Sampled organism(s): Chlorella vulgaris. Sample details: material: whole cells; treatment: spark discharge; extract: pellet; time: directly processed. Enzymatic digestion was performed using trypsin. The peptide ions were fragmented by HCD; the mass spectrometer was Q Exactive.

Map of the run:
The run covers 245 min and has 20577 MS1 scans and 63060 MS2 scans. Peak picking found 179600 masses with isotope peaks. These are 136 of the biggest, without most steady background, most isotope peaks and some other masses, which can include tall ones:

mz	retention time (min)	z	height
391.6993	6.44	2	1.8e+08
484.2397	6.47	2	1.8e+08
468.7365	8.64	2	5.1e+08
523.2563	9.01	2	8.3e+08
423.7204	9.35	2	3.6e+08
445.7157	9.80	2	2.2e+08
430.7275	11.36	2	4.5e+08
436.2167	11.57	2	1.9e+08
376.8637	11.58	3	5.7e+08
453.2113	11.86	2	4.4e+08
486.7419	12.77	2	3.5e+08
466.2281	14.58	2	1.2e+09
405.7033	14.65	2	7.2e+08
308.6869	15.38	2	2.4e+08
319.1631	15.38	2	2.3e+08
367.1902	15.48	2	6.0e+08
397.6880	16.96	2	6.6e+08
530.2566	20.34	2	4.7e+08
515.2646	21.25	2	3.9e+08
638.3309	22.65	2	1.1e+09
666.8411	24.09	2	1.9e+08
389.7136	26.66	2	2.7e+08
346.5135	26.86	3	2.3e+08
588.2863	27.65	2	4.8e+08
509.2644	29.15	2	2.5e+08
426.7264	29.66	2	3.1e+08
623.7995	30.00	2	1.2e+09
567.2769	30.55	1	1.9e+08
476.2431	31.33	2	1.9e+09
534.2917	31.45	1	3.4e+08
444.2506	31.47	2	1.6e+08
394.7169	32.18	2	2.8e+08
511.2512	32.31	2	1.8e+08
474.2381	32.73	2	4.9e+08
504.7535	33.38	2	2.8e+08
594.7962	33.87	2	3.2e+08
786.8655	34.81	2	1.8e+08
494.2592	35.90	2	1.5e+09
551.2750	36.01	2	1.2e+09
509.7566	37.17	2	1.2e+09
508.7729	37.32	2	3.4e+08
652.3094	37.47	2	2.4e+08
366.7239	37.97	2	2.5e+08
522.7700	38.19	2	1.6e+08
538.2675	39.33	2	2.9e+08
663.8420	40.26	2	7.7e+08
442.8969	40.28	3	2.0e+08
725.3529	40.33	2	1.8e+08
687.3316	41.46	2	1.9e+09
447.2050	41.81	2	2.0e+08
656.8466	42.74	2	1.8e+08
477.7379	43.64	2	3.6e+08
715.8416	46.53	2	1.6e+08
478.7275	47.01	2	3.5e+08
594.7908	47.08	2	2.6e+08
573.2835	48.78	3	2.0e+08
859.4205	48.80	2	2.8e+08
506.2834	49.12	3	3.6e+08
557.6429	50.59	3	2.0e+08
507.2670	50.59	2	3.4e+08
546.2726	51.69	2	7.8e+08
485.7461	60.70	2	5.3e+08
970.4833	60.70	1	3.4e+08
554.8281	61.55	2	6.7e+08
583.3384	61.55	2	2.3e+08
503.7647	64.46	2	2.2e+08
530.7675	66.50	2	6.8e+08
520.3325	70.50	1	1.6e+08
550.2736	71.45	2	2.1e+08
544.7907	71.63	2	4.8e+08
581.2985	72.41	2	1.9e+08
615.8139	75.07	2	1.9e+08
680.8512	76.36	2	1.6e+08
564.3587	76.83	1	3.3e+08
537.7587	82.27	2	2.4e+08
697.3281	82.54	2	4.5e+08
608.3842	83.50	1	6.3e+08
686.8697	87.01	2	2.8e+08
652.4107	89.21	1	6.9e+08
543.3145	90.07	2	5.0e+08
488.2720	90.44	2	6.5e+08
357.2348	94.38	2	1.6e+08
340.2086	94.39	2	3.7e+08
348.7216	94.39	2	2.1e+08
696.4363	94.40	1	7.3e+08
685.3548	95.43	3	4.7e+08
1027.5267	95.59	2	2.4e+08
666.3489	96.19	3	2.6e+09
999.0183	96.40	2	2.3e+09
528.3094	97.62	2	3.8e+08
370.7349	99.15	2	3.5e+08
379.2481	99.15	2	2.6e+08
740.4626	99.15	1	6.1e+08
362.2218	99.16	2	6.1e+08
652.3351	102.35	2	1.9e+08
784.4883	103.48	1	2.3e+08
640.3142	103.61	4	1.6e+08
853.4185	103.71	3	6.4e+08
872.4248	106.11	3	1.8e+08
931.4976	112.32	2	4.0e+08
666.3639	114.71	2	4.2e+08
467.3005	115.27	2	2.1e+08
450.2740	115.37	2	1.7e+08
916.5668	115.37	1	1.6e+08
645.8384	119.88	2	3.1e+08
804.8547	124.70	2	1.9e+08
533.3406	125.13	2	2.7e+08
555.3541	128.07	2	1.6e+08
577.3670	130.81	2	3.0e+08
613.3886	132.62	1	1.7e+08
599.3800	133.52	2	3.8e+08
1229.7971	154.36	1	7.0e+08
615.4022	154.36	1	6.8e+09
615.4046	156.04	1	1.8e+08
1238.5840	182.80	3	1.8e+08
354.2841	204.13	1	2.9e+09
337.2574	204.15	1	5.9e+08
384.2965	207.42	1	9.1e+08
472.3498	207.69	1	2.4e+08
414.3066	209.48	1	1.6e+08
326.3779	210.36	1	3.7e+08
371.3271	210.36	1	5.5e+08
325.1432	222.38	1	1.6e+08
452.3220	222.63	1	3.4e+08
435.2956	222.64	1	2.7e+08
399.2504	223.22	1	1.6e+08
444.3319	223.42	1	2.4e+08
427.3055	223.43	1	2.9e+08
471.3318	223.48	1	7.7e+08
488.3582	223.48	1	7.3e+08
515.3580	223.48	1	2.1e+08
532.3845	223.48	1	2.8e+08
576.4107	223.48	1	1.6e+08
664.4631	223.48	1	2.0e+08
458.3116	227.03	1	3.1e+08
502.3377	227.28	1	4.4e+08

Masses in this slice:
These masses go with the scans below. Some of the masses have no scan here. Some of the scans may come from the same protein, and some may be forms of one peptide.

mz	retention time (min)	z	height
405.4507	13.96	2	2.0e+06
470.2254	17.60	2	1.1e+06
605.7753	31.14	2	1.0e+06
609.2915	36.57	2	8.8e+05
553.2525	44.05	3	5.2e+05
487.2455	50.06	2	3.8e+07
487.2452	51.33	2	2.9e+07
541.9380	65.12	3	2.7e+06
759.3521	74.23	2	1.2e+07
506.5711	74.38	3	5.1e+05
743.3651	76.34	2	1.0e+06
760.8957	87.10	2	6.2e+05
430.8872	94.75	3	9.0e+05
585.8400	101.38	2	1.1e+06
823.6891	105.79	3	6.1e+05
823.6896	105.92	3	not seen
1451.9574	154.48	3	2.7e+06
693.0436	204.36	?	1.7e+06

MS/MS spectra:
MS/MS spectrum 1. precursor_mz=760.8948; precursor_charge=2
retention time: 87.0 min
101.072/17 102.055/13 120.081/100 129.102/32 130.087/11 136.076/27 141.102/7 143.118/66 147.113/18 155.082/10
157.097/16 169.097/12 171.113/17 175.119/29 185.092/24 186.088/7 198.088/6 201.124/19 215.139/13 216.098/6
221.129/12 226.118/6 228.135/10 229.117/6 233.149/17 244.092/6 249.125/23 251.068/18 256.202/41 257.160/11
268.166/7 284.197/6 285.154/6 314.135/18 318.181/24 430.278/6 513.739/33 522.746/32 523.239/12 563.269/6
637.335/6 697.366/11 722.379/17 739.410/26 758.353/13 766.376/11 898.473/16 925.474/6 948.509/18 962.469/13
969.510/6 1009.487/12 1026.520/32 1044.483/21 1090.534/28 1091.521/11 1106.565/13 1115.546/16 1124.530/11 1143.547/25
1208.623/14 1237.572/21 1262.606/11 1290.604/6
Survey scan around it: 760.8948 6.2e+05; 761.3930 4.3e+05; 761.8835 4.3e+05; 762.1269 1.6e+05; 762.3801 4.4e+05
Call: IGFIGAGQM[Oxidation]AEALAR
Match probability: 0.90
Protein: Pyrroline-5-carboxylate reductase (D9Q98_005978, A0A9D4Z1G0)
Assignments:
101.072/17[Imm-Q] 102.055/13[Imm-E] 120.081/100[Imm-F] 129.102/32[n/a] 130.087/11[n/a] 136.076/27[n/a] 141.102/7[n/a] 143.118/66[a2] 147.113/18[n/a] 155.082/10[n/a]
157.097/16[n/a] 169.097/12[n/a] 171.113/17[b2] 175.119/29[y1] 185.092/24[n/a] 186.088/7[int(GAG)] 198.088/6[n/a] 201.124/19[n/a] 215.139/13[n/a] 216.098/6[n/a]
221.129/12[n/a] 226.118/6[n/a] 228.135/10[n/a] 229.117/6[n/a] 233.149/17[n/a] 244.092/6[n/a] 249.125/23[n/a] 251.068/18[n/a] 256.202/41[n/a] 257.160/11[n/a]
268.166/7[n/a] 284.197/6[n/a] 285.154/6[n/a] 314.135/18[n/a] 318.181/24[b3] 430.278/6[y4] 513.739/33[n/a] 522.746/32[n/a] 523.239/12[n/a] 563.269/6[n/a]
637.335/6[n/a] 697.366/11[n/a] 722.379/17[n/a] 739.410/26[n/a] 758.353/13[n/a] 766.376/11[n/a] 898.473/16[y9-64] 925.474/6[n/a] 948.509/18[n/a] 962.469/13[b10]
969.510/6[y10-64] 1009.487/12[n/a] 1026.520/32[n/a] 1044.483/21[n/a] 1090.534/28[y11] 1091.521/11[b11] 1106.565/13[n/a] 1115.546/16[n/a] 1124.530/11[n/a] 1143.547/25[n/a]
1208.623/14[n/a] 1237.572/21[n/a] 1262.606/11[n/a] 1290.604/6[n/a]

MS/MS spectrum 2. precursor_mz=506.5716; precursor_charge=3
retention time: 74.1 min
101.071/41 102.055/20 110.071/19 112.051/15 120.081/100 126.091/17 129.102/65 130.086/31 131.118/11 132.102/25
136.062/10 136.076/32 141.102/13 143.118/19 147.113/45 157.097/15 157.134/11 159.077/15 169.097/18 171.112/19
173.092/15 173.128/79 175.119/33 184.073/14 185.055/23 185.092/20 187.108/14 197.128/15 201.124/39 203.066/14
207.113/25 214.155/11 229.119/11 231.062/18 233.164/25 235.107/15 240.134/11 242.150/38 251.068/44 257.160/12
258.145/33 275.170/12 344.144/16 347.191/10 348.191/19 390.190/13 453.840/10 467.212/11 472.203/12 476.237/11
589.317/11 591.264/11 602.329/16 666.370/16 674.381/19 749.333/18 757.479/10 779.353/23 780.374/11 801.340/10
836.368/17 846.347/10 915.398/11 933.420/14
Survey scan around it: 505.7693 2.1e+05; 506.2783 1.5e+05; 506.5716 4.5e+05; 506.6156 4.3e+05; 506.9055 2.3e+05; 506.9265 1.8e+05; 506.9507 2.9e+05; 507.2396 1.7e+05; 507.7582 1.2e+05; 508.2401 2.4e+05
Call: DDLQLPSGTDEAEK
Match probability: 0.99
Protein: sn-1-specific diacylglycerol lipase (D9Q98_001272, A0A9D4U0B8)
Assignments:
101.071/41[Imm-Q] 102.055/20[Imm-E] 110.071/19[n/a] 112.051/15[n/a] 120.081/100[n/a] 126.091/17[n/a] 129.102/65[y1-18] 130.086/31[y1-17] 131.118/11[n/a] 132.102/25[n/a]
136.062/10[n/a] 136.076/32[n/a] 141.102/13[n/a] 143.118/19[n/a] 147.113/45[y1] 157.097/15[n/a] 157.134/11[n/a] 159.077/15[n/a] 169.097/18[n/a] 171.112/19[n/a]
173.092/15[n/a] 173.128/79[n/a] 175.119/33[n/a] 184.073/14[n/a] 185.055/23[n/a] 185.092/20[n/a] 187.108/14[n/a] 197.128/15[n/a] 201.124/39[n/a] 203.066/14[a2]
207.113/25[n/a] 214.155/11[n/a] 229.119/11[n/a] 231.062/18[b2] 233.164/25[n/a] 235.107/15[n/a] 240.134/11[n/a] 242.150/38[n/a] 251.068/44[n/a] 257.160/12[n/a]
258.145/33[y2-18] 275.170/12[n/a] 344.144/16[b3] 347.191/10[y3] 348.191/19[n/a] 390.190/13[n/a] 453.840/10[n/a] 467.212/11[y9^2+] 472.203/12[b4] 476.237/11[y4]
589.317/11[n/a] 591.264/11[y5] 602.329/16[n/a] 666.370/16[n/a] 674.381/19[n/a] 749.333/18[y7] 757.479/10[n/a] 779.353/23[n/a] 780.374/11[n/a] 801.340/10[n/a]
836.368/17[y8] 846.347/10[n/a] 915.398/11[y9-18] 933.420/14[y9]

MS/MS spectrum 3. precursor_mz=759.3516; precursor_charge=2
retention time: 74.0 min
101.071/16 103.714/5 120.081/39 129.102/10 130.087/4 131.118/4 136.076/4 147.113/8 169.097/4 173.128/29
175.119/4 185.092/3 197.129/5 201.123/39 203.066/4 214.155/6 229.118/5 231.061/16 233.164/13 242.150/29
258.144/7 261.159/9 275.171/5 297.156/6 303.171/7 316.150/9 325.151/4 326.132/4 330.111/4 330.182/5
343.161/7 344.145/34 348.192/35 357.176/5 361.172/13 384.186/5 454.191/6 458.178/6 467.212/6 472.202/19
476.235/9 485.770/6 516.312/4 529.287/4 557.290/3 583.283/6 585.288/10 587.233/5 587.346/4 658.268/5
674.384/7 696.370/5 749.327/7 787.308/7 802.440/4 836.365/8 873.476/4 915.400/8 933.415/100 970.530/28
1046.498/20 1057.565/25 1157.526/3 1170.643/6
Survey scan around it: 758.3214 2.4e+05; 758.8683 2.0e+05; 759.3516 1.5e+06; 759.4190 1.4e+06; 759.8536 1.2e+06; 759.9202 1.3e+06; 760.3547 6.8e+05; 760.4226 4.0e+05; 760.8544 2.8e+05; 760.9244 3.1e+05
The same neutral mass as scan 2, at another charge and at about the same time. The peaks in common include scan 2's b3, b4, y1, y4, y7, y8, y9 and y9^2+.
Call: DDLQLPSGTDEAEK
Match probability: 0.99
Protein: sn-1-specific diacylglycerol lipase (D9Q98_001272, A0A9D4U0B8)
Assignments:
101.071/16[Imm-Q] 103.714/5[n/a] 120.081/39[n/a] 129.102/10[y1-18] 130.087/4[y1-17] 131.118/4[n/a] 136.076/4[n/a] 147.113/8[y1] 169.097/4[n/a] 173.128/29[n/a]
175.119/4[n/a] 185.092/3[n/a] 197.129/5[n/a] 201.123/39[n/a] 203.066/4[a2] 214.155/6[n/a] 229.118/5[n/a] 231.061/16[b2] 233.164/13[n/a] 242.150/29[n/a]
258.144/7[y2-18] 261.159/9[n/a] 275.171/5[n/a] 297.156/6[n/a] 303.171/7[n/a] 316.150/9[a3] 325.151/4[n/a] 326.132/4[b3-18] 330.111/4[n/a] 330.182/5[n/a]
343.161/7[int(PSGT)] 344.145/34[b3] 348.192/35[n/a] 357.176/5[int(DLQ)] 361.172/13[n/a] 384.186/5[n/a] 454.191/6[b4-18] 458.178/6[n/a] 467.212/6[y9^2+] 472.202/19[b4]
476.235/9[y4] 485.770/6[n/a] 516.312/4[n/a] 529.287/4[n/a] 557.290/3[a5] 583.283/6[n/a] 585.288/10[b5] 587.233/5[int(PSGTDE)] 587.346/4[n/a] 658.268/5[n/a]
674.384/7[n/a] 696.370/5[n/a] 749.327/7[y7] 787.308/7[n/a] 802.440/4[n/a] 836.365/8[y8] 873.476/4[n/a] 915.400/8[y9-18] 933.415/100[y9] 970.530/28[n/a]
1046.498/20[y10] 1057.565/25[n/a] 1157.526/3[y11-17] 1170.643/6[n/a]
Probably co-isolated: SIFISPAQSAQIQK [z=2] - b2 = 201.123, y2 = 275.171, b3 = 348.192, y4 = 516.312, y6 = 674.384, y7 = 802.440, y8 = 873.476, y9 = 970.530, y10 = 1057.565, y11 = 1170.643

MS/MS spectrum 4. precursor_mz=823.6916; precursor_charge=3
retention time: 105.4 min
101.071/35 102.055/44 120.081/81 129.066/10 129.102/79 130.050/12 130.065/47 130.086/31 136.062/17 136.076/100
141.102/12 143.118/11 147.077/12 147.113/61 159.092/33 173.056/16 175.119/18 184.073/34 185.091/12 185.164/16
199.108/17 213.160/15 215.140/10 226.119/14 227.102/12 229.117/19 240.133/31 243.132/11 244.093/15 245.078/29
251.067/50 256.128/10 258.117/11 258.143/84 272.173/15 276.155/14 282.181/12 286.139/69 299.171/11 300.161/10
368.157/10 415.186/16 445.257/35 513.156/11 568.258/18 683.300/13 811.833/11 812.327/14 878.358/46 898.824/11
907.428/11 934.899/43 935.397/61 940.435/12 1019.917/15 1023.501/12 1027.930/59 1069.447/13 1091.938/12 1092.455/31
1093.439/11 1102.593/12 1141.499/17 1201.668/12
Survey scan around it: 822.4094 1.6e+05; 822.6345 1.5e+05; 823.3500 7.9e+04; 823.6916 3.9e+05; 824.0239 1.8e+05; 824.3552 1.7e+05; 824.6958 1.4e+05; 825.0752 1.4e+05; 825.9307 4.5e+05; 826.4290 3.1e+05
Call: DGLEWLDENQEAEKEDYEEK
Match probability: 0.99
Protein: Uncharacterized protein (D9Q98_003713, A0A9D4TT65)
Assignments:
101.071/35[Imm-Q] 102.055/44[Imm-E] 120.081/81[n/a] 129.066/10[n/a] 129.102/79[y1-18] 130.050/12[n/a] 130.065/47[n/a] 130.086/31[y1-17] 136.062/17[n/a] 136.076/100[Imm-Y]
141.102/12[n/a] 143.118/11[n/a] 147.077/12[n/a] 147.113/61[y1] 159.092/33[Imm-W] 173.056/16[b2] 175.119/18[n/a] 184.073/34[n/a] 185.091/12[n/a] 185.164/16[n/a]
199.108/17[n/a] 213.160/15[n/a] 215.140/10[int(LE-28)] 226.119/14[n/a] 227.102/12[n/a] 229.117/19[int(LD)] 240.133/31[n/a] 243.132/11[int(LE)] 244.093/15[int(EN)] 245.078/29[int(DE)]
251.067/50[n/a] 256.128/10[n/a] 258.117/11[n/a] 258.143/84[a3] 272.173/15[n/a] 276.155/14[y2] 282.181/12[n/a] 286.139/69[b3] 299.171/11[n/a] 300.161/10[n/a]
368.157/10[n/a] 415.186/16[b4] 445.257/35[n/a] 513.156/11[n/a] 568.258/18[y4] 683.300/13[n/a] 811.833/11[y13-18^2+] 812.327/14[y6] 878.358/46[y14^2+] 898.824/11[n/a]
907.428/11[n/a] 934.899/43[y15^2+] 935.397/61[y15^2+ isotope] 940.435/12[y7] 1019.917/15[n/a] 1023.501/12[n/a] 1027.930/59[y16^2+] 1069.447/13[y8] 1091.938/12[n/a] 1092.455/31[y17^2+]
1093.439/11[n/a] 1102.593/12[n/a] 1141.499/17[n/a] 1201.668/12[n/a]

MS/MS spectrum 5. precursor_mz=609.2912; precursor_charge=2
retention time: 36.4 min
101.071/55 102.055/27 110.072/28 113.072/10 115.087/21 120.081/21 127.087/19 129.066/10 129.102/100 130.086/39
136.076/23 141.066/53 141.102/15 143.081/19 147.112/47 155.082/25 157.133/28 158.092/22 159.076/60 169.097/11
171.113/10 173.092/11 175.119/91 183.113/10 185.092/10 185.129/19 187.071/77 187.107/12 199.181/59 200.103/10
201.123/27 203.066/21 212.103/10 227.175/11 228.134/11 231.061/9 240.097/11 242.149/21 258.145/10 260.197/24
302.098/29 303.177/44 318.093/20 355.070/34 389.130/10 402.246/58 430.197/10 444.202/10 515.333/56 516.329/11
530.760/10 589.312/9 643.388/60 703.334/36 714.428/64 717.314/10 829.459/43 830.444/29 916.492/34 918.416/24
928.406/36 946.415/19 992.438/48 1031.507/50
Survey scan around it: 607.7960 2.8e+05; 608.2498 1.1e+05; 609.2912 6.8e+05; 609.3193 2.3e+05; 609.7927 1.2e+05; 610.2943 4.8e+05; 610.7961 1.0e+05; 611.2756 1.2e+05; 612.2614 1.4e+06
Call: ADDSDAQLVQR
Match probability: 0.99
Protein: Pyrroline-5-carboxylate reductase (D9Q98_005978, A0A9D4Z1G0)
Assignments:
101.071/55[Imm-Q] 102.055/27[n/a] 110.072/28[n/a] 113.072/10[n/a] 115.087/21[n/a] 120.081/21[n/a] 127.087/19[n/a] 129.066/10[n/a] 129.102/100[n/a] 130.086/39[n/a]
136.076/23[n/a] 141.066/53[n/a] 141.102/15[n/a] 143.081/19[n/a] 147.112/47[n/a] 155.082/25[n/a] 157.133/28[n/a] 158.092/22[y1-17] 159.076/60[a2] 169.097/11[n/a]
171.113/10[n/a] 173.092/11[n/a] 175.119/91[y1] 183.113/10[n/a] 185.092/10[n/a] 185.129/19[n/a] 187.071/77[b2] 187.107/12[n/a] 199.181/59[n/a] 200.103/10[n/a]
201.123/27[n/a] 203.066/21[n/a] 212.103/10[n/a] 227.175/11[n/a] 228.134/11[n/a] 231.061/9[n/a] 240.097/11[n/a] 242.149/21[n/a] 258.145/10[n/a] 260.197/24[n/a]
302.098/29[b3] 303.177/44[y2] 318.093/20[int(DDS)] 355.070/34[n/a] 389.130/10[b4] 402.246/58[y3] 430.197/10[n/a] 444.202/10[n/a] 515.333/56[y4] 516.329/11[n/a]
530.760/10[n/a] 589.312/9[n/a] 643.388/60[y5] 703.334/36[n/a] 714.428/64[y6] 717.314/10[n/a] 829.459/43[y7] 830.444/29[n/a] 916.492/34[y8] 918.416/24[n/a]
928.406/36[n/a] 946.415/19[n/a] 992.438/48[n/a] 1031.507/50[y9]

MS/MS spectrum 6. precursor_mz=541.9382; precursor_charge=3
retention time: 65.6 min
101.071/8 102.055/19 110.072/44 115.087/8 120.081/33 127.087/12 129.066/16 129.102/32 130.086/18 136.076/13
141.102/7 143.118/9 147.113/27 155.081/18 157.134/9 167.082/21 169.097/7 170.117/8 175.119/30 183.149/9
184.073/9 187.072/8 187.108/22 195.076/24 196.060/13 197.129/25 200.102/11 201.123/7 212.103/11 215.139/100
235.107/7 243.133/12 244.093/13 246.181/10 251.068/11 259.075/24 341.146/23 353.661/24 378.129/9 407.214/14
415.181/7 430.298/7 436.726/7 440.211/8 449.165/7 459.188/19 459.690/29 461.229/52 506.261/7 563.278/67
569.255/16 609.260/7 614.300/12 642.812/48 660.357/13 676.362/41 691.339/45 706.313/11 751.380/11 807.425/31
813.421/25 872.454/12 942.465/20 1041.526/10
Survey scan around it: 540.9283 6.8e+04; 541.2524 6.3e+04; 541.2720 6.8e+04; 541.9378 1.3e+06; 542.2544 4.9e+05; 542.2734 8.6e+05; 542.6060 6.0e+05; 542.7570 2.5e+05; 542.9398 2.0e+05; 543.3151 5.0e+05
Call: EIPGGEVEHLGTTER
Match probability: 0.99
Protein: Uncharacterized protein (D9Q98_000905, A0A9D4Z2R7)
Assignments:
101.071/8[n/a] 102.055/19[a1] 110.072/44[Imm-H] 115.087/8[n/a] 120.081/33[n/a] 127.087/12[n/a] 129.066/16[n/a] 129.102/32[n/a] 130.086/18[n/a] 136.076/13[n/a]
141.102/7[n/a] 143.118/9[n/a] 147.113/27[n/a] 155.081/18[n/a] 157.134/9[n/a] 167.082/21[n/a] 169.097/7[n/a] 170.117/8[n/a] 175.119/30[y1] 183.149/9[n/a]
184.073/9[n/a] 187.072/8[n/a] 187.108/22[n/a] 195.076/24[n/a] 196.060/13[n/a] 197.129/25[n/a] 200.102/11[n/a] 201.123/7[n/a] 212.103/11[int(PGG)] 215.139/100[a2]
235.107/7[n/a] 243.133/12[b2] 244.093/13[int(GGE)] 246.181/10[n/a] 251.068/11[n/a] 259.075/24[n/a] 341.146/23[int(PGGE)] 353.661/24[n/a] 378.129/9[n/a] 407.214/14[y7^2+]
415.181/7[int(GEVE)] 430.298/7[n/a] 436.726/7[n/a] 440.211/8[int(PGGEV)] 449.165/7[n/a] 459.188/19[n/a] 459.690/29[n/a] 461.229/52[y13^3+] 506.261/7[y4] 563.278/67[y5]
569.255/16[int(PGGEVE)] 609.260/7[n/a] 614.300/12[y11^2+] 642.812/48[y12^2+] 660.357/13[n/a] 676.362/41[y6] 691.339/45[y13^2+] 706.313/11[n/a] 751.380/11[n/a] 807.425/31[n/a]
813.421/25[y7] 872.454/12[n/a] 942.465/20[y8] 1041.526/10[y9]

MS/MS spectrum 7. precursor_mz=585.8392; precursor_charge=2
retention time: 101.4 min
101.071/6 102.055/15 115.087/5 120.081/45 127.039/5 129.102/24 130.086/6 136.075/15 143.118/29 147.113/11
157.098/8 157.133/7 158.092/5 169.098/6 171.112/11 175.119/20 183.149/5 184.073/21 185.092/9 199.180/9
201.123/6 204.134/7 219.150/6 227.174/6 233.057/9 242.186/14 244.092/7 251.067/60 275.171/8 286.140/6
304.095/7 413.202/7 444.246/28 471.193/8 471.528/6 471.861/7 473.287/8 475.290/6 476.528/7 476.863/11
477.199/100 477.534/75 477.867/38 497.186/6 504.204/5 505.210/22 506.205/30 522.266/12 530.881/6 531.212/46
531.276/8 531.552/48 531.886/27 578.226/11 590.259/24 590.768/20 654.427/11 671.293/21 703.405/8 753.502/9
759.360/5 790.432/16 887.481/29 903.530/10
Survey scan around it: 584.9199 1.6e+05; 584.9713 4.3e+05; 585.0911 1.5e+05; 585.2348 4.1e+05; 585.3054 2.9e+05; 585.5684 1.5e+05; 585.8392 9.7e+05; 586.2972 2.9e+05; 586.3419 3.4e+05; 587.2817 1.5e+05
Call: LGLPSIDSLAGK
Match probability: 0.90
Protein: CBM20 domain-containing protein (D9Q98_004763, A0A9D4TQC1)
Assignments:
101.071/6[n/a] 102.055/15[n/a] 115.087/5[n/a] 120.081/45[n/a] 127.039/5[n/a] 129.102/24[y1-18] 130.086/6[y1-17] 136.075/15[n/a] 143.118/29[a2] 147.113/11[y1]
157.098/8[n/a] 157.133/7[n/a] 158.092/5[n/a] 169.098/6[n/a] 171.112/11[b2] 175.119/20[n/a] 183.149/5[n/a] 184.073/21[n/a] 185.092/9[n/a] 199.180/9[n/a]
201.123/6[n/a] 204.134/7[y2] 219.150/6[n/a] 227.174/6[n/a] 233.057/9[n/a] 242.186/14[n/a] 244.092/7[n/a] 251.067/60[n/a] 275.171/8[y3] 286.140/6[n/a]
304.095/7[n/a] 413.202/7[n/a] 444.246/28[y9^2+] 471.193/8[n/a] 471.528/6[n/a] 471.861/7[n/a] 473.287/8[n/a] 475.290/6[y5] 476.528/7[n/a] 476.863/11[n/a]
477.199/100[n/a] 477.534/75[n/a] 477.867/38[n/a] 497.186/6[n/a] 504.204/5[n/a] 505.210/22[n/a] 506.205/30[n/a] 522.266/12[n/a] 530.881/6[n/a] 531.212/46[n/a]
531.276/8[n/a] 531.552/48[n/a] 531.886/27[n/a] 578.226/11[n/a] 590.259/24[n/a] 590.768/20[n/a] 654.427/11[n/a] 671.293/21[n/a] 703.405/8[y7] 753.502/9[n/a]
759.360/5[n/a] 790.432/16[y8] 887.481/29[y9] 903.530/10[n/a]

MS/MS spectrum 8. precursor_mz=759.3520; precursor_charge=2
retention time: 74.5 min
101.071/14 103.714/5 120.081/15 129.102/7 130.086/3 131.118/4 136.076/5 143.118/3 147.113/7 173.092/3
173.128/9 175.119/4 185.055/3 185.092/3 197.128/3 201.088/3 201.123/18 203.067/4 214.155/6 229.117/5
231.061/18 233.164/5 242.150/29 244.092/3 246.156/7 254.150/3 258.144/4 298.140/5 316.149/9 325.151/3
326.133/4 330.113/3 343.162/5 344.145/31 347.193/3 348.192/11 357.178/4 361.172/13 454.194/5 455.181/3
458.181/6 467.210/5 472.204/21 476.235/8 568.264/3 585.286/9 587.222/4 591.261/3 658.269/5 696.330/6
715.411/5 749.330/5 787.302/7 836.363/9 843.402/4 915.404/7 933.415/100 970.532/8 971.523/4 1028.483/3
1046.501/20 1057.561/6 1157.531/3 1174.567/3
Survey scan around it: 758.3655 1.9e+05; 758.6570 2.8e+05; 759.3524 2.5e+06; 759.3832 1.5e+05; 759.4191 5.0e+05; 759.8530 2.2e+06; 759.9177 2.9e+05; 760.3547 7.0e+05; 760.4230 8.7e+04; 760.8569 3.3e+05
Same precursor as scan 3. Recurring here: that scan's b5, y1, y4, y7, y8, y9, y9^2+ and y10.
Call: DDLQLPSGTDEAEK
Match probability: 0.99
Protein: sn-1-specific diacylglycerol lipase (D9Q98_001272, A0A9D4U0B8)
Assignments:
101.071/14[Imm-Q] 103.714/5[n/a] 120.081/15[n/a] 129.102/7[y1-18] 130.086/3[y1-17] 131.118/4[n/a] 136.076/5[n/a] 143.118/3[n/a] 147.113/7[y1] 173.092/3[int(EA-28)]
173.128/9[n/a] 175.119/4[n/a] 185.055/3[n/a] 185.092/3[int(PS)] 197.128/3[n/a] 201.088/3[int(EA)] 201.123/18[int(DL-28)] 203.067/4[a2] 214.155/6[int(LQ-28)] 229.117/5[int(DL)]
231.061/18[b2] 233.164/5[n/a] 242.150/29[int(LQ)] 244.092/3[n/a] 246.156/7[n/a] 254.150/3[n/a] 258.144/4[y2-18] 298.140/5[n/a] 316.149/9[a3] 325.151/3[n/a]
326.133/4[b3-18] 330.113/3[n/a] 343.162/5[int(PSGT)] 344.145/31[b3] 347.193/3[y3] 348.192/11[n/a] 357.178/4[int(DLQ)] 361.172/13[n/a] 454.194/5[b4-18] 455.181/3[b4-17]
458.181/6[n/a] 467.210/5[y9^2+] 472.204/21[b4] 476.235/8[y4] 568.264/3[b5-17] 585.286/9[b5] 587.222/4[n/a] 591.261/3[y5] 658.269/5[n/a] 696.330/6[n/a]
715.411/5[n/a] 749.330/5[y7] 787.302/7[n/a] 836.363/9[y8] 843.402/4[n/a] 915.404/7[y9-18] 933.415/100[y9] 970.532/8[n/a] 971.523/4[n/a] 1028.483/3[y10-18]
1046.501/20[y10] 1057.561/6[n/a] 1157.531/3[y11-17] 1174.567/3[y11]

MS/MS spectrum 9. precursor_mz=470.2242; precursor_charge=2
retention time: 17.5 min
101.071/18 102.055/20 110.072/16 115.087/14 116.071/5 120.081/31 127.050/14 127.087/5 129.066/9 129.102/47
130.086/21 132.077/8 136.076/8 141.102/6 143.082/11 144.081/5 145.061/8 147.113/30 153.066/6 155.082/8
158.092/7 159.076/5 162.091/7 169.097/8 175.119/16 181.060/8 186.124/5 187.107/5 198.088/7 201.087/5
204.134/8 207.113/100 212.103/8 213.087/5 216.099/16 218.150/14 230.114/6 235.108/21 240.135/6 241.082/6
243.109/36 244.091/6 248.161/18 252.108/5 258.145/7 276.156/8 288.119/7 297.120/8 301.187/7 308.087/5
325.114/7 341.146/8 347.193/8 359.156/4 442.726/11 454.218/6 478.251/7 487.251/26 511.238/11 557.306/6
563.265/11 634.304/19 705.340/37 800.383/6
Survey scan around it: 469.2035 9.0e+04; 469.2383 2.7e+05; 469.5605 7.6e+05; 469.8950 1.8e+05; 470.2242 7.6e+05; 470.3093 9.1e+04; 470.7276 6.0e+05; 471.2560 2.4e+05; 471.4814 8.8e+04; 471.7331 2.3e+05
Call: SFAASEAEK
Match probability: 0.99
Protein: CBM20 domain-containing protein (D9Q98_004763, A0A9D4TQC1)
Assignments:
101.071/18[n/a] 102.055/20[Imm-E] 110.072/16[n/a] 115.087/14[n/a] 116.071/5[n/a] 120.081/31[Imm-F] 127.050/14[n/a] 127.087/5[n/a] 129.066/9[n/a] 129.102/47[y1-18]
130.086/21[y1-17] 132.077/8[n/a] 136.076/8[n/a] 141.102/6[n/a] 143.082/11[n/a] 144.081/5[n/a] 145.061/8[n/a] 147.113/30[y1] 153.066/6[n/a] 155.082/8[n/a]
158.092/7[n/a] 159.076/5[n/a] 162.091/7[n/a] 169.097/8[n/a] 175.119/16[n/a] 181.060/8[n/a] 186.124/5[n/a] 187.107/5[n/a] 198.088/7[n/a] 201.087/5[n/a]
204.134/8[n/a] 207.113/100[a2] 212.103/8[int(AAS-18)] 213.087/5[n/a] 216.099/16[n/a] 218.150/14[n/a] 230.114/6[int(AAS)] 235.108/21[b2] 240.135/6[n/a] 241.082/6[n/a]
243.109/36[n/a] 244.091/6[n/a] 248.161/18[n/a] 252.108/5[n/a] 258.145/7[y2-18] 276.156/8[y2] 288.119/7[int(ASE)] 297.120/8[n/a] 301.187/7[n/a] 308.087/5[n/a]
325.114/7[n/a] 341.146/8[n/a] 347.193/8[y3] 359.156/4[int(AASE)] 442.726/11[n/a] 454.218/6[n/a] 478.251/7[n/a] 487.251/26[n/a] 511.238/11[n/a] 557.306/6[n/a]
563.265/11[y5] 634.304/19[y6] 705.340/37[y7] 800.383/6[n/a]

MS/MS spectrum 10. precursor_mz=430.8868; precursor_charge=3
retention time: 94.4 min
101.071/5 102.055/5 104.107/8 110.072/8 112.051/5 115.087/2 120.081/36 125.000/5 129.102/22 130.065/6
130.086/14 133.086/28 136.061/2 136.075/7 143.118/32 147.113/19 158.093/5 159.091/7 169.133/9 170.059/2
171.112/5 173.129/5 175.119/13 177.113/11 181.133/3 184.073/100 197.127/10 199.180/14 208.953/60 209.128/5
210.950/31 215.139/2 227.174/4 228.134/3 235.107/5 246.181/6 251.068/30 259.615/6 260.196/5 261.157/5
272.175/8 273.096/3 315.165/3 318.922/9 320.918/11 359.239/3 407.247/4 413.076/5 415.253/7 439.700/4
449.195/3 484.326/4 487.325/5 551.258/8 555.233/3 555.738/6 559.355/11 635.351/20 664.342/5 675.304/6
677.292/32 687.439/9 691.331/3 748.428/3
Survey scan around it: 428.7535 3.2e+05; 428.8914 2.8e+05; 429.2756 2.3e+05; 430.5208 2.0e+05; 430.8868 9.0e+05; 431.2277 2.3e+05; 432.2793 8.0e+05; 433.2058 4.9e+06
Call: none found

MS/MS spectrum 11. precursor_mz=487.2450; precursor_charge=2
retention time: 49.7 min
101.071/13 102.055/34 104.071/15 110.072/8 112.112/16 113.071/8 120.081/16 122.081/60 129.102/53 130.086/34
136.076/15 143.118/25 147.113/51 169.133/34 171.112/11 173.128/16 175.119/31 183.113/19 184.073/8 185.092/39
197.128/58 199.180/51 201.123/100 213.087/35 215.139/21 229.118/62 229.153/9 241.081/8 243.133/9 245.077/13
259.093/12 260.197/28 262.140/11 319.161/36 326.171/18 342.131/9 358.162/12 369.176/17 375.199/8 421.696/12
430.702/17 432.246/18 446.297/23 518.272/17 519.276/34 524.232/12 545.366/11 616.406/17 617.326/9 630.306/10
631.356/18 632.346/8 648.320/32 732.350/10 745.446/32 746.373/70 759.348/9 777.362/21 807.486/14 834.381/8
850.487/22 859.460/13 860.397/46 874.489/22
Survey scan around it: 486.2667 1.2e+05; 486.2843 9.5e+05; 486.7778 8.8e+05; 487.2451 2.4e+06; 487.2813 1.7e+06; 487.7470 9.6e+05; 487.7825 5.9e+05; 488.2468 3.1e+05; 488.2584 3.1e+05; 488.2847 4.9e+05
Call: LDPEDKEK
Match probability: 0.70
Also possible: none of these 0.30
Protein: Uncharacterized protein (D9Q98_003713, A0A9D4TT65), if the peptide is right
Assignments:
101.071/13[n/a] 102.055/34[Imm-E] 104.071/15[n/a] 110.072/8[n/a] 112.112/16[n/a] 113.071/8[n/a] 120.081/16[n/a] 122.081/60[n/a] 129.102/53[y1-18] 130.086/34[y1-17]
136.076/15[n/a] 143.118/25[n/a] 147.113/51[y1] 169.133/34[n/a] 171.112/11[n/a] 173.128/16[n/a] 175.119/31[n/a] 183.113/19[n/a] 184.073/8[n/a] 185.092/39[n/a]
197.128/58[n/a] 199.180/51[n/a] 201.123/100[a2] 213.087/35[n/a] 215.139/21[n/a] 229.118/62[b2] 229.153/9[n/a] 241.081/8[n/a] 243.133/9[n/a] 245.077/13[n/a]
259.093/12[n/a] 260.197/28[n/a] 262.140/11[n/a] 319.161/36[n/a] 326.171/18[b3] 342.131/9[int(DPE)] 358.162/12[n/a] 369.176/17[n/a] 375.199/8[n/a] 421.696/12[y7-18^2+]
430.702/17[y7^2+] 432.246/18[n/a] 446.297/23[n/a] 518.272/17[n/a] 519.276/34[y4] 524.232/12[n/a] 545.366/11[n/a] 616.406/17[n/a] 617.326/9[n/a] 630.306/10[y5-18]
631.356/18[n/a] 632.346/8[n/a] 648.320/32[y5] 732.350/10[n/a] 745.446/32[n/a] 746.373/70[n/a] 759.348/9[n/a] 777.362/21[n/a] 807.486/14[n/a] 834.381/8[n/a]
850.487/22[n/a] 859.460/13[n/a] 860.397/46[y7] 874.489/22[n/a]
Probably co-isolated: VEEAVSVLK [z=2] - y2 = 260.197, b3 = 358.162, y4 = 446.297, y5 = 545.366, y6 = 616.406, y7 = 745.446, y8 = 874.489

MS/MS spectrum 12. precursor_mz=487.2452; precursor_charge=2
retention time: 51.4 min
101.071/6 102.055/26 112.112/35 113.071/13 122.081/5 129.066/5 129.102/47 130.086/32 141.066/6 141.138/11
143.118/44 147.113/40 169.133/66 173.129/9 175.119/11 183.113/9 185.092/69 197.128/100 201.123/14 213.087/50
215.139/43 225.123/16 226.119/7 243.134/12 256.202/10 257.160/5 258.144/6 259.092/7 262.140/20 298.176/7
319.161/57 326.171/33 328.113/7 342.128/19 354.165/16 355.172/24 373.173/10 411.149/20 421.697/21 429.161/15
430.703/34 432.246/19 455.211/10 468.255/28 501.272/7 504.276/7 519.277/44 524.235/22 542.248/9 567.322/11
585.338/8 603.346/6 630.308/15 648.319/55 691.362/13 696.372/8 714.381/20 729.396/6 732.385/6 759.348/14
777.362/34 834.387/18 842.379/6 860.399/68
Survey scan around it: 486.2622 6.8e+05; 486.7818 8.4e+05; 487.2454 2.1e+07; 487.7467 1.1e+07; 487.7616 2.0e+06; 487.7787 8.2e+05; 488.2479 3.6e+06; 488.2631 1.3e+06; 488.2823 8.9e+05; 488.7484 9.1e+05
Call: LDPEDKEK
Match probability: 0.35
Also possible: none of these 0.65
Protein: Uncharacterized protein (D9Q98_003713, A0A9D4TT65), if the peptide is right
Assignments:
101.071/6[n/a] 102.055/26[Imm-E] 112.112/35[n/a] 113.071/13[n/a] 122.081/5[n/a] 129.066/5[n/a] 129.102/47[y1-18] 130.086/32[y1-17] 141.066/6[n/a] 141.138/11[n/a]
143.118/44[n/a] 147.113/40[y1] 169.133/66[n/a] 173.129/9[n/a] 175.119/11[n/a] 183.113/9[n/a] 185.092/69[n/a] 197.128/100[n/a] 201.123/14[a2] 213.087/50[n/a]
215.139/43[n/a] 225.123/16[n/a] 226.119/7[n/a] 243.134/12[n/a] 256.202/10[n/a] 257.160/5[n/a] 258.144/6[y2-18] 259.092/7[n/a] 262.140/20[n/a] 298.176/7[a3]
319.161/57[n/a] 326.171/33[b3] 328.113/7[n/a] 342.128/19[int(DPE)] 354.165/16[n/a] 355.172/24[n/a] 373.173/10[int(EDK)] 411.149/20[n/a] 421.697/21[y7-18^2+] 429.161/15[n/a]
430.703/34[y7^2+] 432.246/19[n/a] 455.211/10[b4] 468.255/28[n/a] 501.272/7[n/a] 504.276/7[n/a] 519.277/44[y4] 524.235/22[n/a] 542.248/9[n/a] 567.322/11[n/a]
585.338/8[n/a] 603.346/6[n/a] 630.308/15[y5-18] 648.319/55[y5] 691.362/13[n/a] 696.372/8[n/a] 714.381/20[n/a] 729.396/6[n/a] 732.385/6[n/a] 759.348/14[n/a]
777.362/34[n/a] 834.387/18[n/a] 842.379/6[n/a] 860.399/68[y7]

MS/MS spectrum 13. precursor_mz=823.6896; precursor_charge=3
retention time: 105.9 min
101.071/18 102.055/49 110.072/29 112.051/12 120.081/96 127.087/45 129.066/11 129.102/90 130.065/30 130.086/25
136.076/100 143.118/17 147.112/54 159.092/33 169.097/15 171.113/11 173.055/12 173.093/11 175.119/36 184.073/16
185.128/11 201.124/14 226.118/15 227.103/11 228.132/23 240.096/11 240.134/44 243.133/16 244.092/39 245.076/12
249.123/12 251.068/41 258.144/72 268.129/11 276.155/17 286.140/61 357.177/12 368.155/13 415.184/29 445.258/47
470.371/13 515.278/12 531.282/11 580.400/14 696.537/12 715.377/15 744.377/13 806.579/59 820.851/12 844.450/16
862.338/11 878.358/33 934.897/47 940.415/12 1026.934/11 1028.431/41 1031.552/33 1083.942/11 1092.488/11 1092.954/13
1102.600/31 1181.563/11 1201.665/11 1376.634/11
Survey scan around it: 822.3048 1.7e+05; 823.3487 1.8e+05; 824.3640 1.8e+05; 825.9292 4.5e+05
The same precursor as scan 4. Recurring here: that scan's b2, b3, b4, y1, y2, y7, y14^2+ and y15^2+.
Call: DGLEWLDENQEAEKEDYEEK
Match probability: 0.90
Protein: Uncharacterized protein (D9Q98_003713, A0A9D4TT65)
Assignments:
101.071/18[Imm-Q] 102.055/49[Imm-E] 110.072/29[n/a] 112.051/12[n/a] 120.081/96[n/a] 127.087/45[n/a] 129.066/11[n/a] 129.102/90[y1-18] 130.065/30[n/a] 130.086/25[y1-17]
136.076/100[Imm-Y] 143.118/17[n/a] 147.112/54[y1] 159.092/33[Imm-W] 169.097/15[n/a] 171.113/11[n/a] 173.055/12[b2] 173.093/11[n/a] 175.119/36[n/a] 184.073/16[n/a]
185.128/11[n/a] 201.124/14[n/a] 226.118/15[n/a] 227.103/11[n/a] 228.132/23[n/a] 240.096/11[n/a] 240.134/44[n/a] 243.133/16[n/a] 244.092/39[n/a] 245.076/12[n/a]
249.123/12[n/a] 251.068/41[n/a] 258.144/72[a3] 268.129/11[b3-18] 276.155/17[y2] 286.140/61[b3] 357.177/12[n/a] 368.155/13[n/a] 415.184/29[b4] 445.258/47[n/a]
470.371/13[n/a] 515.278/12[n/a] 531.282/11[n/a] 580.400/14[n/a] 696.537/12[n/a] 715.377/15[n/a] 744.377/13[n/a] 806.579/59[n/a] 820.851/12[y13^2+] 844.450/16[n/a]
862.338/11[n/a] 878.358/33[y14^2+] 934.897/47[y15^2+] 940.415/12[y7] 1026.934/11[n/a] 1028.431/41[n/a] 1031.552/33[n/a] 1083.942/11[y17-17^2+] 1092.488/11[y17^2+] 1092.954/13[n/a]
1102.600/31[n/a] 1181.563/11[n/a] 1201.665/11[n/a] 1376.634/11[n/a]

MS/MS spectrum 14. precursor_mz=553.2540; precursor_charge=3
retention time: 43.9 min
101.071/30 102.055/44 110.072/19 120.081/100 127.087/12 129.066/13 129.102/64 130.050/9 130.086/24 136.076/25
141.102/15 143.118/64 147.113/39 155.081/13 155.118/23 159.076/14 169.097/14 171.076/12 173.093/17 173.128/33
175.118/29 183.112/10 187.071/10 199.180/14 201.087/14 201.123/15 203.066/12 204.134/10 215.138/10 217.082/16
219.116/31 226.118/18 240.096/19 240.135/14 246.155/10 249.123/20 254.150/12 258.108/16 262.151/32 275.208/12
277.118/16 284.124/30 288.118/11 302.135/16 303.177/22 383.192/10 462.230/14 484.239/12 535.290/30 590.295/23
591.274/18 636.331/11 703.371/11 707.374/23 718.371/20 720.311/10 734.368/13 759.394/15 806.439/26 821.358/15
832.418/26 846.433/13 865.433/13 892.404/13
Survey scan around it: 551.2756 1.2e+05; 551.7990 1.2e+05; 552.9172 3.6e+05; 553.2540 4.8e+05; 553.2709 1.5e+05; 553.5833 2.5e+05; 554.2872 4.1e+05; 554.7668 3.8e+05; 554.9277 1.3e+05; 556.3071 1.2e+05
Call: M[Oxidation]VSEAEEFAEQDKK picked at isotope +1
Match probability: 0.60
Also possible: none of these 0.40
Protein: Uncharacterized protein (D9Q98_003713, A0A9D4TT65), if the peptide is right
Assignments:
101.071/30[Imm-Q] 102.055/44[Imm-E] 110.072/19[n/a] 120.081/100[Imm-F] 127.087/12[n/a] 129.066/13[n/a] 129.102/64[y1-18] 130.050/9[n/a] 130.086/24[y1-17] 136.076/25[n/a]
141.102/15[n/a] 143.118/64[n/a] 147.113/39[y1] 155.081/13[n/a] 155.118/23[n/a] 159.076/14[n/a] 169.097/14[n/a] 171.076/12[n/a] 173.093/17[n/a] 173.128/33[n/a]
175.118/29[n/a] 183.112/10[b2-64] 187.071/10[n/a] 199.180/14[n/a] 201.087/14[n/a] 201.123/15[n/a] 203.066/12[n/a] 204.134/10[n/a] 215.138/10[n/a] 217.082/16[n/a]
219.116/31[a2] 226.118/18[n/a] 240.096/19[n/a] 240.135/14[n/a] 246.155/10[n/a] 249.123/20[n/a] 254.150/12[n/a] 258.108/16[n/a] 262.151/32[n/a] 275.208/12[y2]
277.118/16[n/a] 284.124/30[n/a] 288.118/11[n/a] 302.135/16[n/a] 303.177/22[n/a] 383.192/10[n/a] 462.230/14[n/a] 484.239/12[n/a] 535.290/30[n/a] 590.295/23[n/a]
591.274/18[n/a] 636.331/11[n/a] 703.371/11[n/a] 707.374/23[n/a] 718.371/20[y6] 720.311/10[n/a] 734.368/13[n/a] 759.394/15[n/a] 806.439/26[n/a] 821.358/15[n/a]
832.418/26[n/a] 846.433/13[n/a] 865.433/13[y7] 892.404/13[n/a]

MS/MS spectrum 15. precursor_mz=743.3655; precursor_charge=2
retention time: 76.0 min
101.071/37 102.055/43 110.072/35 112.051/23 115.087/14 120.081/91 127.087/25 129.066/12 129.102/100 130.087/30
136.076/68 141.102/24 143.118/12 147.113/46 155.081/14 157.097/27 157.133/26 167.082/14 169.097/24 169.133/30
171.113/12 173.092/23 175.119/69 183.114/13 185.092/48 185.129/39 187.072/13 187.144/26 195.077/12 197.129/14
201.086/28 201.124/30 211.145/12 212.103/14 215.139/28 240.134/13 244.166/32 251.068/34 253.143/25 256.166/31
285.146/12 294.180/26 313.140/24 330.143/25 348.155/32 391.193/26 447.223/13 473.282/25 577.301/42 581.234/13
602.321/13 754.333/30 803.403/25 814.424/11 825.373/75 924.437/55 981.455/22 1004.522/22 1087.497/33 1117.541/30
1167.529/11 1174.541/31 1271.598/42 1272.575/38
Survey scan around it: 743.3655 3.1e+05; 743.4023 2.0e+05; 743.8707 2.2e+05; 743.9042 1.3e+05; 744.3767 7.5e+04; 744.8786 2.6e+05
Call: ITPSYVAFTDSER
Match probability: 0.99
Protein: Uncharacterized protein (D9Q98_003713, A0A9D4TT65)
Assignments:
101.071/37[n/a] 102.055/43[Imm-E] 110.072/35[n/a] 112.051/23[n/a] 115.087/14[n/a] 120.081/91[Imm-F] 127.087/25[n/a] 129.066/12[n/a] 129.102/100[n/a] 130.087/30[n/a]
136.076/68[Imm-Y] 141.102/24[n/a] 143.118/12[n/a] 147.113/46[n/a] 155.081/14[n/a] 157.097/27[n/a] 157.133/26[n/a] 167.082/14[n/a] 169.097/24[n/a] 169.133/30[n/a]
171.113/12[n/a] 173.092/23[n/a] 175.119/69[y1] 183.114/13[n/a] 185.092/48[n/a] 185.129/39[n/a] 187.072/13[n/a] 187.144/26[a2] 195.077/12[n/a] 197.129/14[b2-18]
201.086/28[n/a] 201.124/30[n/a] 211.145/12[n/a] 212.103/14[n/a] 215.139/28[b2] 240.134/13[n/a] 244.166/32[n/a] 251.068/34[n/a] 253.143/25[n/a] 256.166/31[n/a]
285.146/12[n/a] 294.180/26[b3-18] 313.140/24[n/a] 330.143/25[int(PSY-18)] 348.155/32[int(PSY)] 391.193/26[y3] 447.223/13[int(PSYV)] 473.282/25[n/a] 577.301/42[n/a] 581.234/13[n/a]
602.321/13[n/a] 754.333/30[y6] 803.403/25[n/a] 814.424/11[n/a] 825.373/75[y7] 924.437/55[y8] 981.455/22[n/a] 1004.522/22[n/a] 1087.497/33[y9] 1117.541/30[n/a]
1167.529/11[n/a] 1174.541/31[y10] 1271.598/42[y11] 1272.575/38[n/a]

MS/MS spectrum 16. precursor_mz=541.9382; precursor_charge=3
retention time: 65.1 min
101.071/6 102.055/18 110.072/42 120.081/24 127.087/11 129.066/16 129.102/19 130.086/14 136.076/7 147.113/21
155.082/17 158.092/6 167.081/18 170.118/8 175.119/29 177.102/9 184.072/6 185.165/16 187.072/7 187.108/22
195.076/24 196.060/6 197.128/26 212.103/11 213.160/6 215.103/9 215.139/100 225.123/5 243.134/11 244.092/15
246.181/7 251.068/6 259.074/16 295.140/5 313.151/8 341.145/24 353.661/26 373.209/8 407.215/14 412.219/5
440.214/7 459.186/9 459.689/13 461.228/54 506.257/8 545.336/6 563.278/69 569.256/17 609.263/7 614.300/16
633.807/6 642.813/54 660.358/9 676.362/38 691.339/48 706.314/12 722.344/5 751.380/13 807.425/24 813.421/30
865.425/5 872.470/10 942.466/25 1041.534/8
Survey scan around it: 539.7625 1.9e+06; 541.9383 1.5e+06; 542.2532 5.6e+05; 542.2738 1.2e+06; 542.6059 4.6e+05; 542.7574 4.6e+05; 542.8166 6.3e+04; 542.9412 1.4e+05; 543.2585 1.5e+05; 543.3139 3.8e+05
The same precursor as scan 6. The peaks in common include scan 6's y7, y7^2+, y8, y9, y11^2+, y12^2+, y13^2+ and y13^3+.
Call: EIPGGEVEHLGTTER
Match probability: 0.99
Protein: Uncharacterized protein (D9Q98_000905, A0A9D4Z2R7)
Assignments:
101.071/6[n/a] 102.055/18[a1] 110.072/42[Imm-H] 120.081/24[n/a] 127.087/11[int(PG-28)] 129.066/16[n/a] 129.102/19[n/a] 130.086/14[n/a] 136.076/7[n/a] 147.113/21[n/a]
155.082/17[int(PG)] 158.092/6[y1-17] 167.081/18[n/a] 170.118/8[n/a] 175.119/29[y1] 177.102/9[n/a] 184.072/6[n/a] 185.165/16[n/a] 187.072/7[int(GE)] 187.108/22[n/a]
195.076/24[n/a] 196.060/6[n/a] 197.128/26[n/a] 212.103/11[int(PGG)] 213.160/6[n/a] 215.103/9[n/a] 215.139/100[a2] 225.123/5[b2-18] 243.134/11[b2] 244.092/15[int(GGE)]
246.181/7[n/a] 251.068/6[n/a] 259.074/16[n/a] 295.140/5[n/a] 313.151/8[n/a] 341.145/24[int(PGGE)] 353.661/26[n/a] 373.209/8[int(LGTT)] 407.215/14[y7^2+] 412.219/5[n/a]
440.214/7[int(PGGEV)] 459.186/9[n/a] 459.689/13[n/a] 461.228/54[y13^3+] 506.257/8[y4] 545.336/6[n/a] 563.278/69[y5] 569.256/17[int(PGGEVE)] 609.263/7[n/a] 614.300/16[y11^2+]
633.807/6[y12-18^2+] 642.813/54[y12^2+] 660.358/9[n/a] 676.362/38[y6] 691.339/48[y13^2+] 706.314/12[n/a] 722.344/5[n/a] 751.380/13[n/a] 807.425/24[n/a] 813.421/30[y7]
865.425/5[n/a] 872.470/10[n/a] 942.466/25[y8] 1041.534/8[y9]

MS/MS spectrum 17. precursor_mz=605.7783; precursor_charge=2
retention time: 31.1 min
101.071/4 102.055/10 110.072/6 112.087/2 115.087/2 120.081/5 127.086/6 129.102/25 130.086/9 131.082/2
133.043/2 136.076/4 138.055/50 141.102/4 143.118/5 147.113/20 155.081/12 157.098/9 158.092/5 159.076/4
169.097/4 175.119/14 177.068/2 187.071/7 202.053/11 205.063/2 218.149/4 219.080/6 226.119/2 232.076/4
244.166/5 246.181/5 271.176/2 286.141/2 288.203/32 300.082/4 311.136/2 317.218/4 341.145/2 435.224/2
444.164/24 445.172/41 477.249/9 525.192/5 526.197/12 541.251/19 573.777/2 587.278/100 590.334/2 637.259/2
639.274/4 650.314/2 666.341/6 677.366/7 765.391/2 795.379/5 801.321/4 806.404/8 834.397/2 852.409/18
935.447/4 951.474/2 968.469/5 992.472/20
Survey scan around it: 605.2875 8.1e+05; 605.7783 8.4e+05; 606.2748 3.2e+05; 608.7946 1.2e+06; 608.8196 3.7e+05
Call: AM[Oxidation]GEESIC[Carbamidomethyl]AVK
Match probability: 0.99
Protein: sn-1-specific diacylglycerol lipase (D9Q98_001272, A0A9D4U0B8)
Assignments:
101.071/4[n/a] 102.055/10[Imm-E] 110.072/6[n/a] 112.087/2[n/a] 115.087/2[n/a] 120.081/5[n/a] 127.086/6[n/a] 129.102/25[y1-18] 130.086/9[y1-17] 131.082/2[n/a]
133.043/2[Imm-C(cam)] 136.076/4[n/a] 138.055/50[n/a] 141.102/4[n/a] 143.118/5[n/a] 147.113/20[y1] 155.081/12[b2-64] 157.098/9[n/a] 158.092/5[n/a] 159.076/4[n/a]
169.097/4[n/a] 175.119/14[n/a] 177.068/2[n/a] 187.071/7[n/a] 202.053/11[n/a] 205.063/2[n/a] 218.149/4[n/a] 219.080/6[b2] 226.119/2[n/a] 232.076/4[n/a]
244.166/5[n/a] 246.181/5[y2] 271.176/2[n/a] 286.141/2[n/a] 288.203/32[n/a] 300.082/4[n/a] 311.136/2[n/a] 317.218/4[y3] 341.145/2[b4-64] 435.224/2[n/a]
444.164/24[n/a] 445.172/41[n/a] 477.249/9[y4] 525.192/5[n/a] 526.197/12[n/a] 541.251/19[n/a] 573.777/2[prec-64^2+] 587.278/100[n/a] 590.334/2[y5] 637.259/2[n/a]
639.274/4[n/a] 650.314/2[n/a] 666.341/6[n/a] 677.366/7[y6] 765.391/2[n/a] 795.379/5[n/a] 801.321/4[n/a] 806.404/8[y7] 834.397/2[n/a] 852.409/18[n/a]
935.447/4[y8] 951.474/2[n/a] 968.469/5[n/a] 992.472/20[y9]

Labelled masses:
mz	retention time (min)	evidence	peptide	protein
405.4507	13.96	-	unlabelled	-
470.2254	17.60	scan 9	SFAASEAEK	CBM20 domain-containing protein (A0A9D4TQC1)
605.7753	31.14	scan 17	AM[Oxidation]GEESIC[Carbamidomethyl]AVK	sn-1-specific diacylglycerol lipase (A0A9D4U0B8)
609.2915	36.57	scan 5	ADDSDAQLVQR	Pyrroline-5-carboxylate reductase (A0A9D4Z1G0)
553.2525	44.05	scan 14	M[Oxidation]VSEAEEFAEQDKK picked at isotope +1 (uncertain)	Uncharacterized protein (A0A9D4TT65), if the peptide is right
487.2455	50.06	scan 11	LDPEDKEK (uncertain)	Uncharacterized protein (A0A9D4TT65), if the peptide is right
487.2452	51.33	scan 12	LDPEDKEK (only a guess)	Uncharacterized protein (A0A9D4TT65), if the peptide is right
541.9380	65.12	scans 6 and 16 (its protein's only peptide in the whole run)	EIPGGEVEHLGTTER	Uncharacterized protein (A0A9D4Z2R7) (rests on one peptide)
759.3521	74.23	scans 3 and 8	DDLQLPSGTDEAEK	sn-1-specific diacylglycerol lipase (A0A9D4U0B8)
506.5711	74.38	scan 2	DDLQLPSGTDEAEK	sn-1-specific diacylglycerol lipase (A0A9D4U0B8)
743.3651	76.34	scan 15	ITPSYVAFTDSER	Uncharacterized protein (A0A9D4TT65)
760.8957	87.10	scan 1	IGFIGAGQM[Oxidation]AEALAR	Pyrroline-5-carboxylate reductase (A0A9D4Z1G0)
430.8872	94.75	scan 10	unlabelled	-
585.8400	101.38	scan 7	LGLPSIDSLAGK	CBM20 domain-containing protein (A0A9D4TQC1)
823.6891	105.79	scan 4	DGLEWLDENQEAEKEDYEEK	Uncharacterized protein (A0A9D4TT65)
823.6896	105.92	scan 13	DGLEWLDENQEAEKEDYEEK	Uncharacterized protein (A0A9D4TT65)
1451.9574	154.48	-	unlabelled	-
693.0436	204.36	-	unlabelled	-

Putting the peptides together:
- Scans 1 and 5: 2 peptides of Pyrroline-5-carboxylate reductase (D9Q98_005978, A0A9D4Z1G0). These scans cover residues 6-20 and 139-149 of its 270 residues.
- Scans 2, 3, 8 and 17: 2 peptides of sn-1-specific diacylglycerol lipase (D9Q98_001272, A0A9D4U0B8). These scans cover residues 1070-1083 and 1105-1115 of its 1121 residues.
- Scans 4, 13 and 15: 2 peptides of Uncharacterized protein (D9Q98_003713, A0A9D4TT65). These scans cover residues 68-80 and 605-624 of its 664 residues. Scans 11, 12 and 14 may belong here too.
- Scans 7 and 9: 2 peptides of CBM20 domain-containing protein (D9Q98_004763, A0A9D4TQC1). These scans cover residues 451-462 and 533-541 of its 948 residues.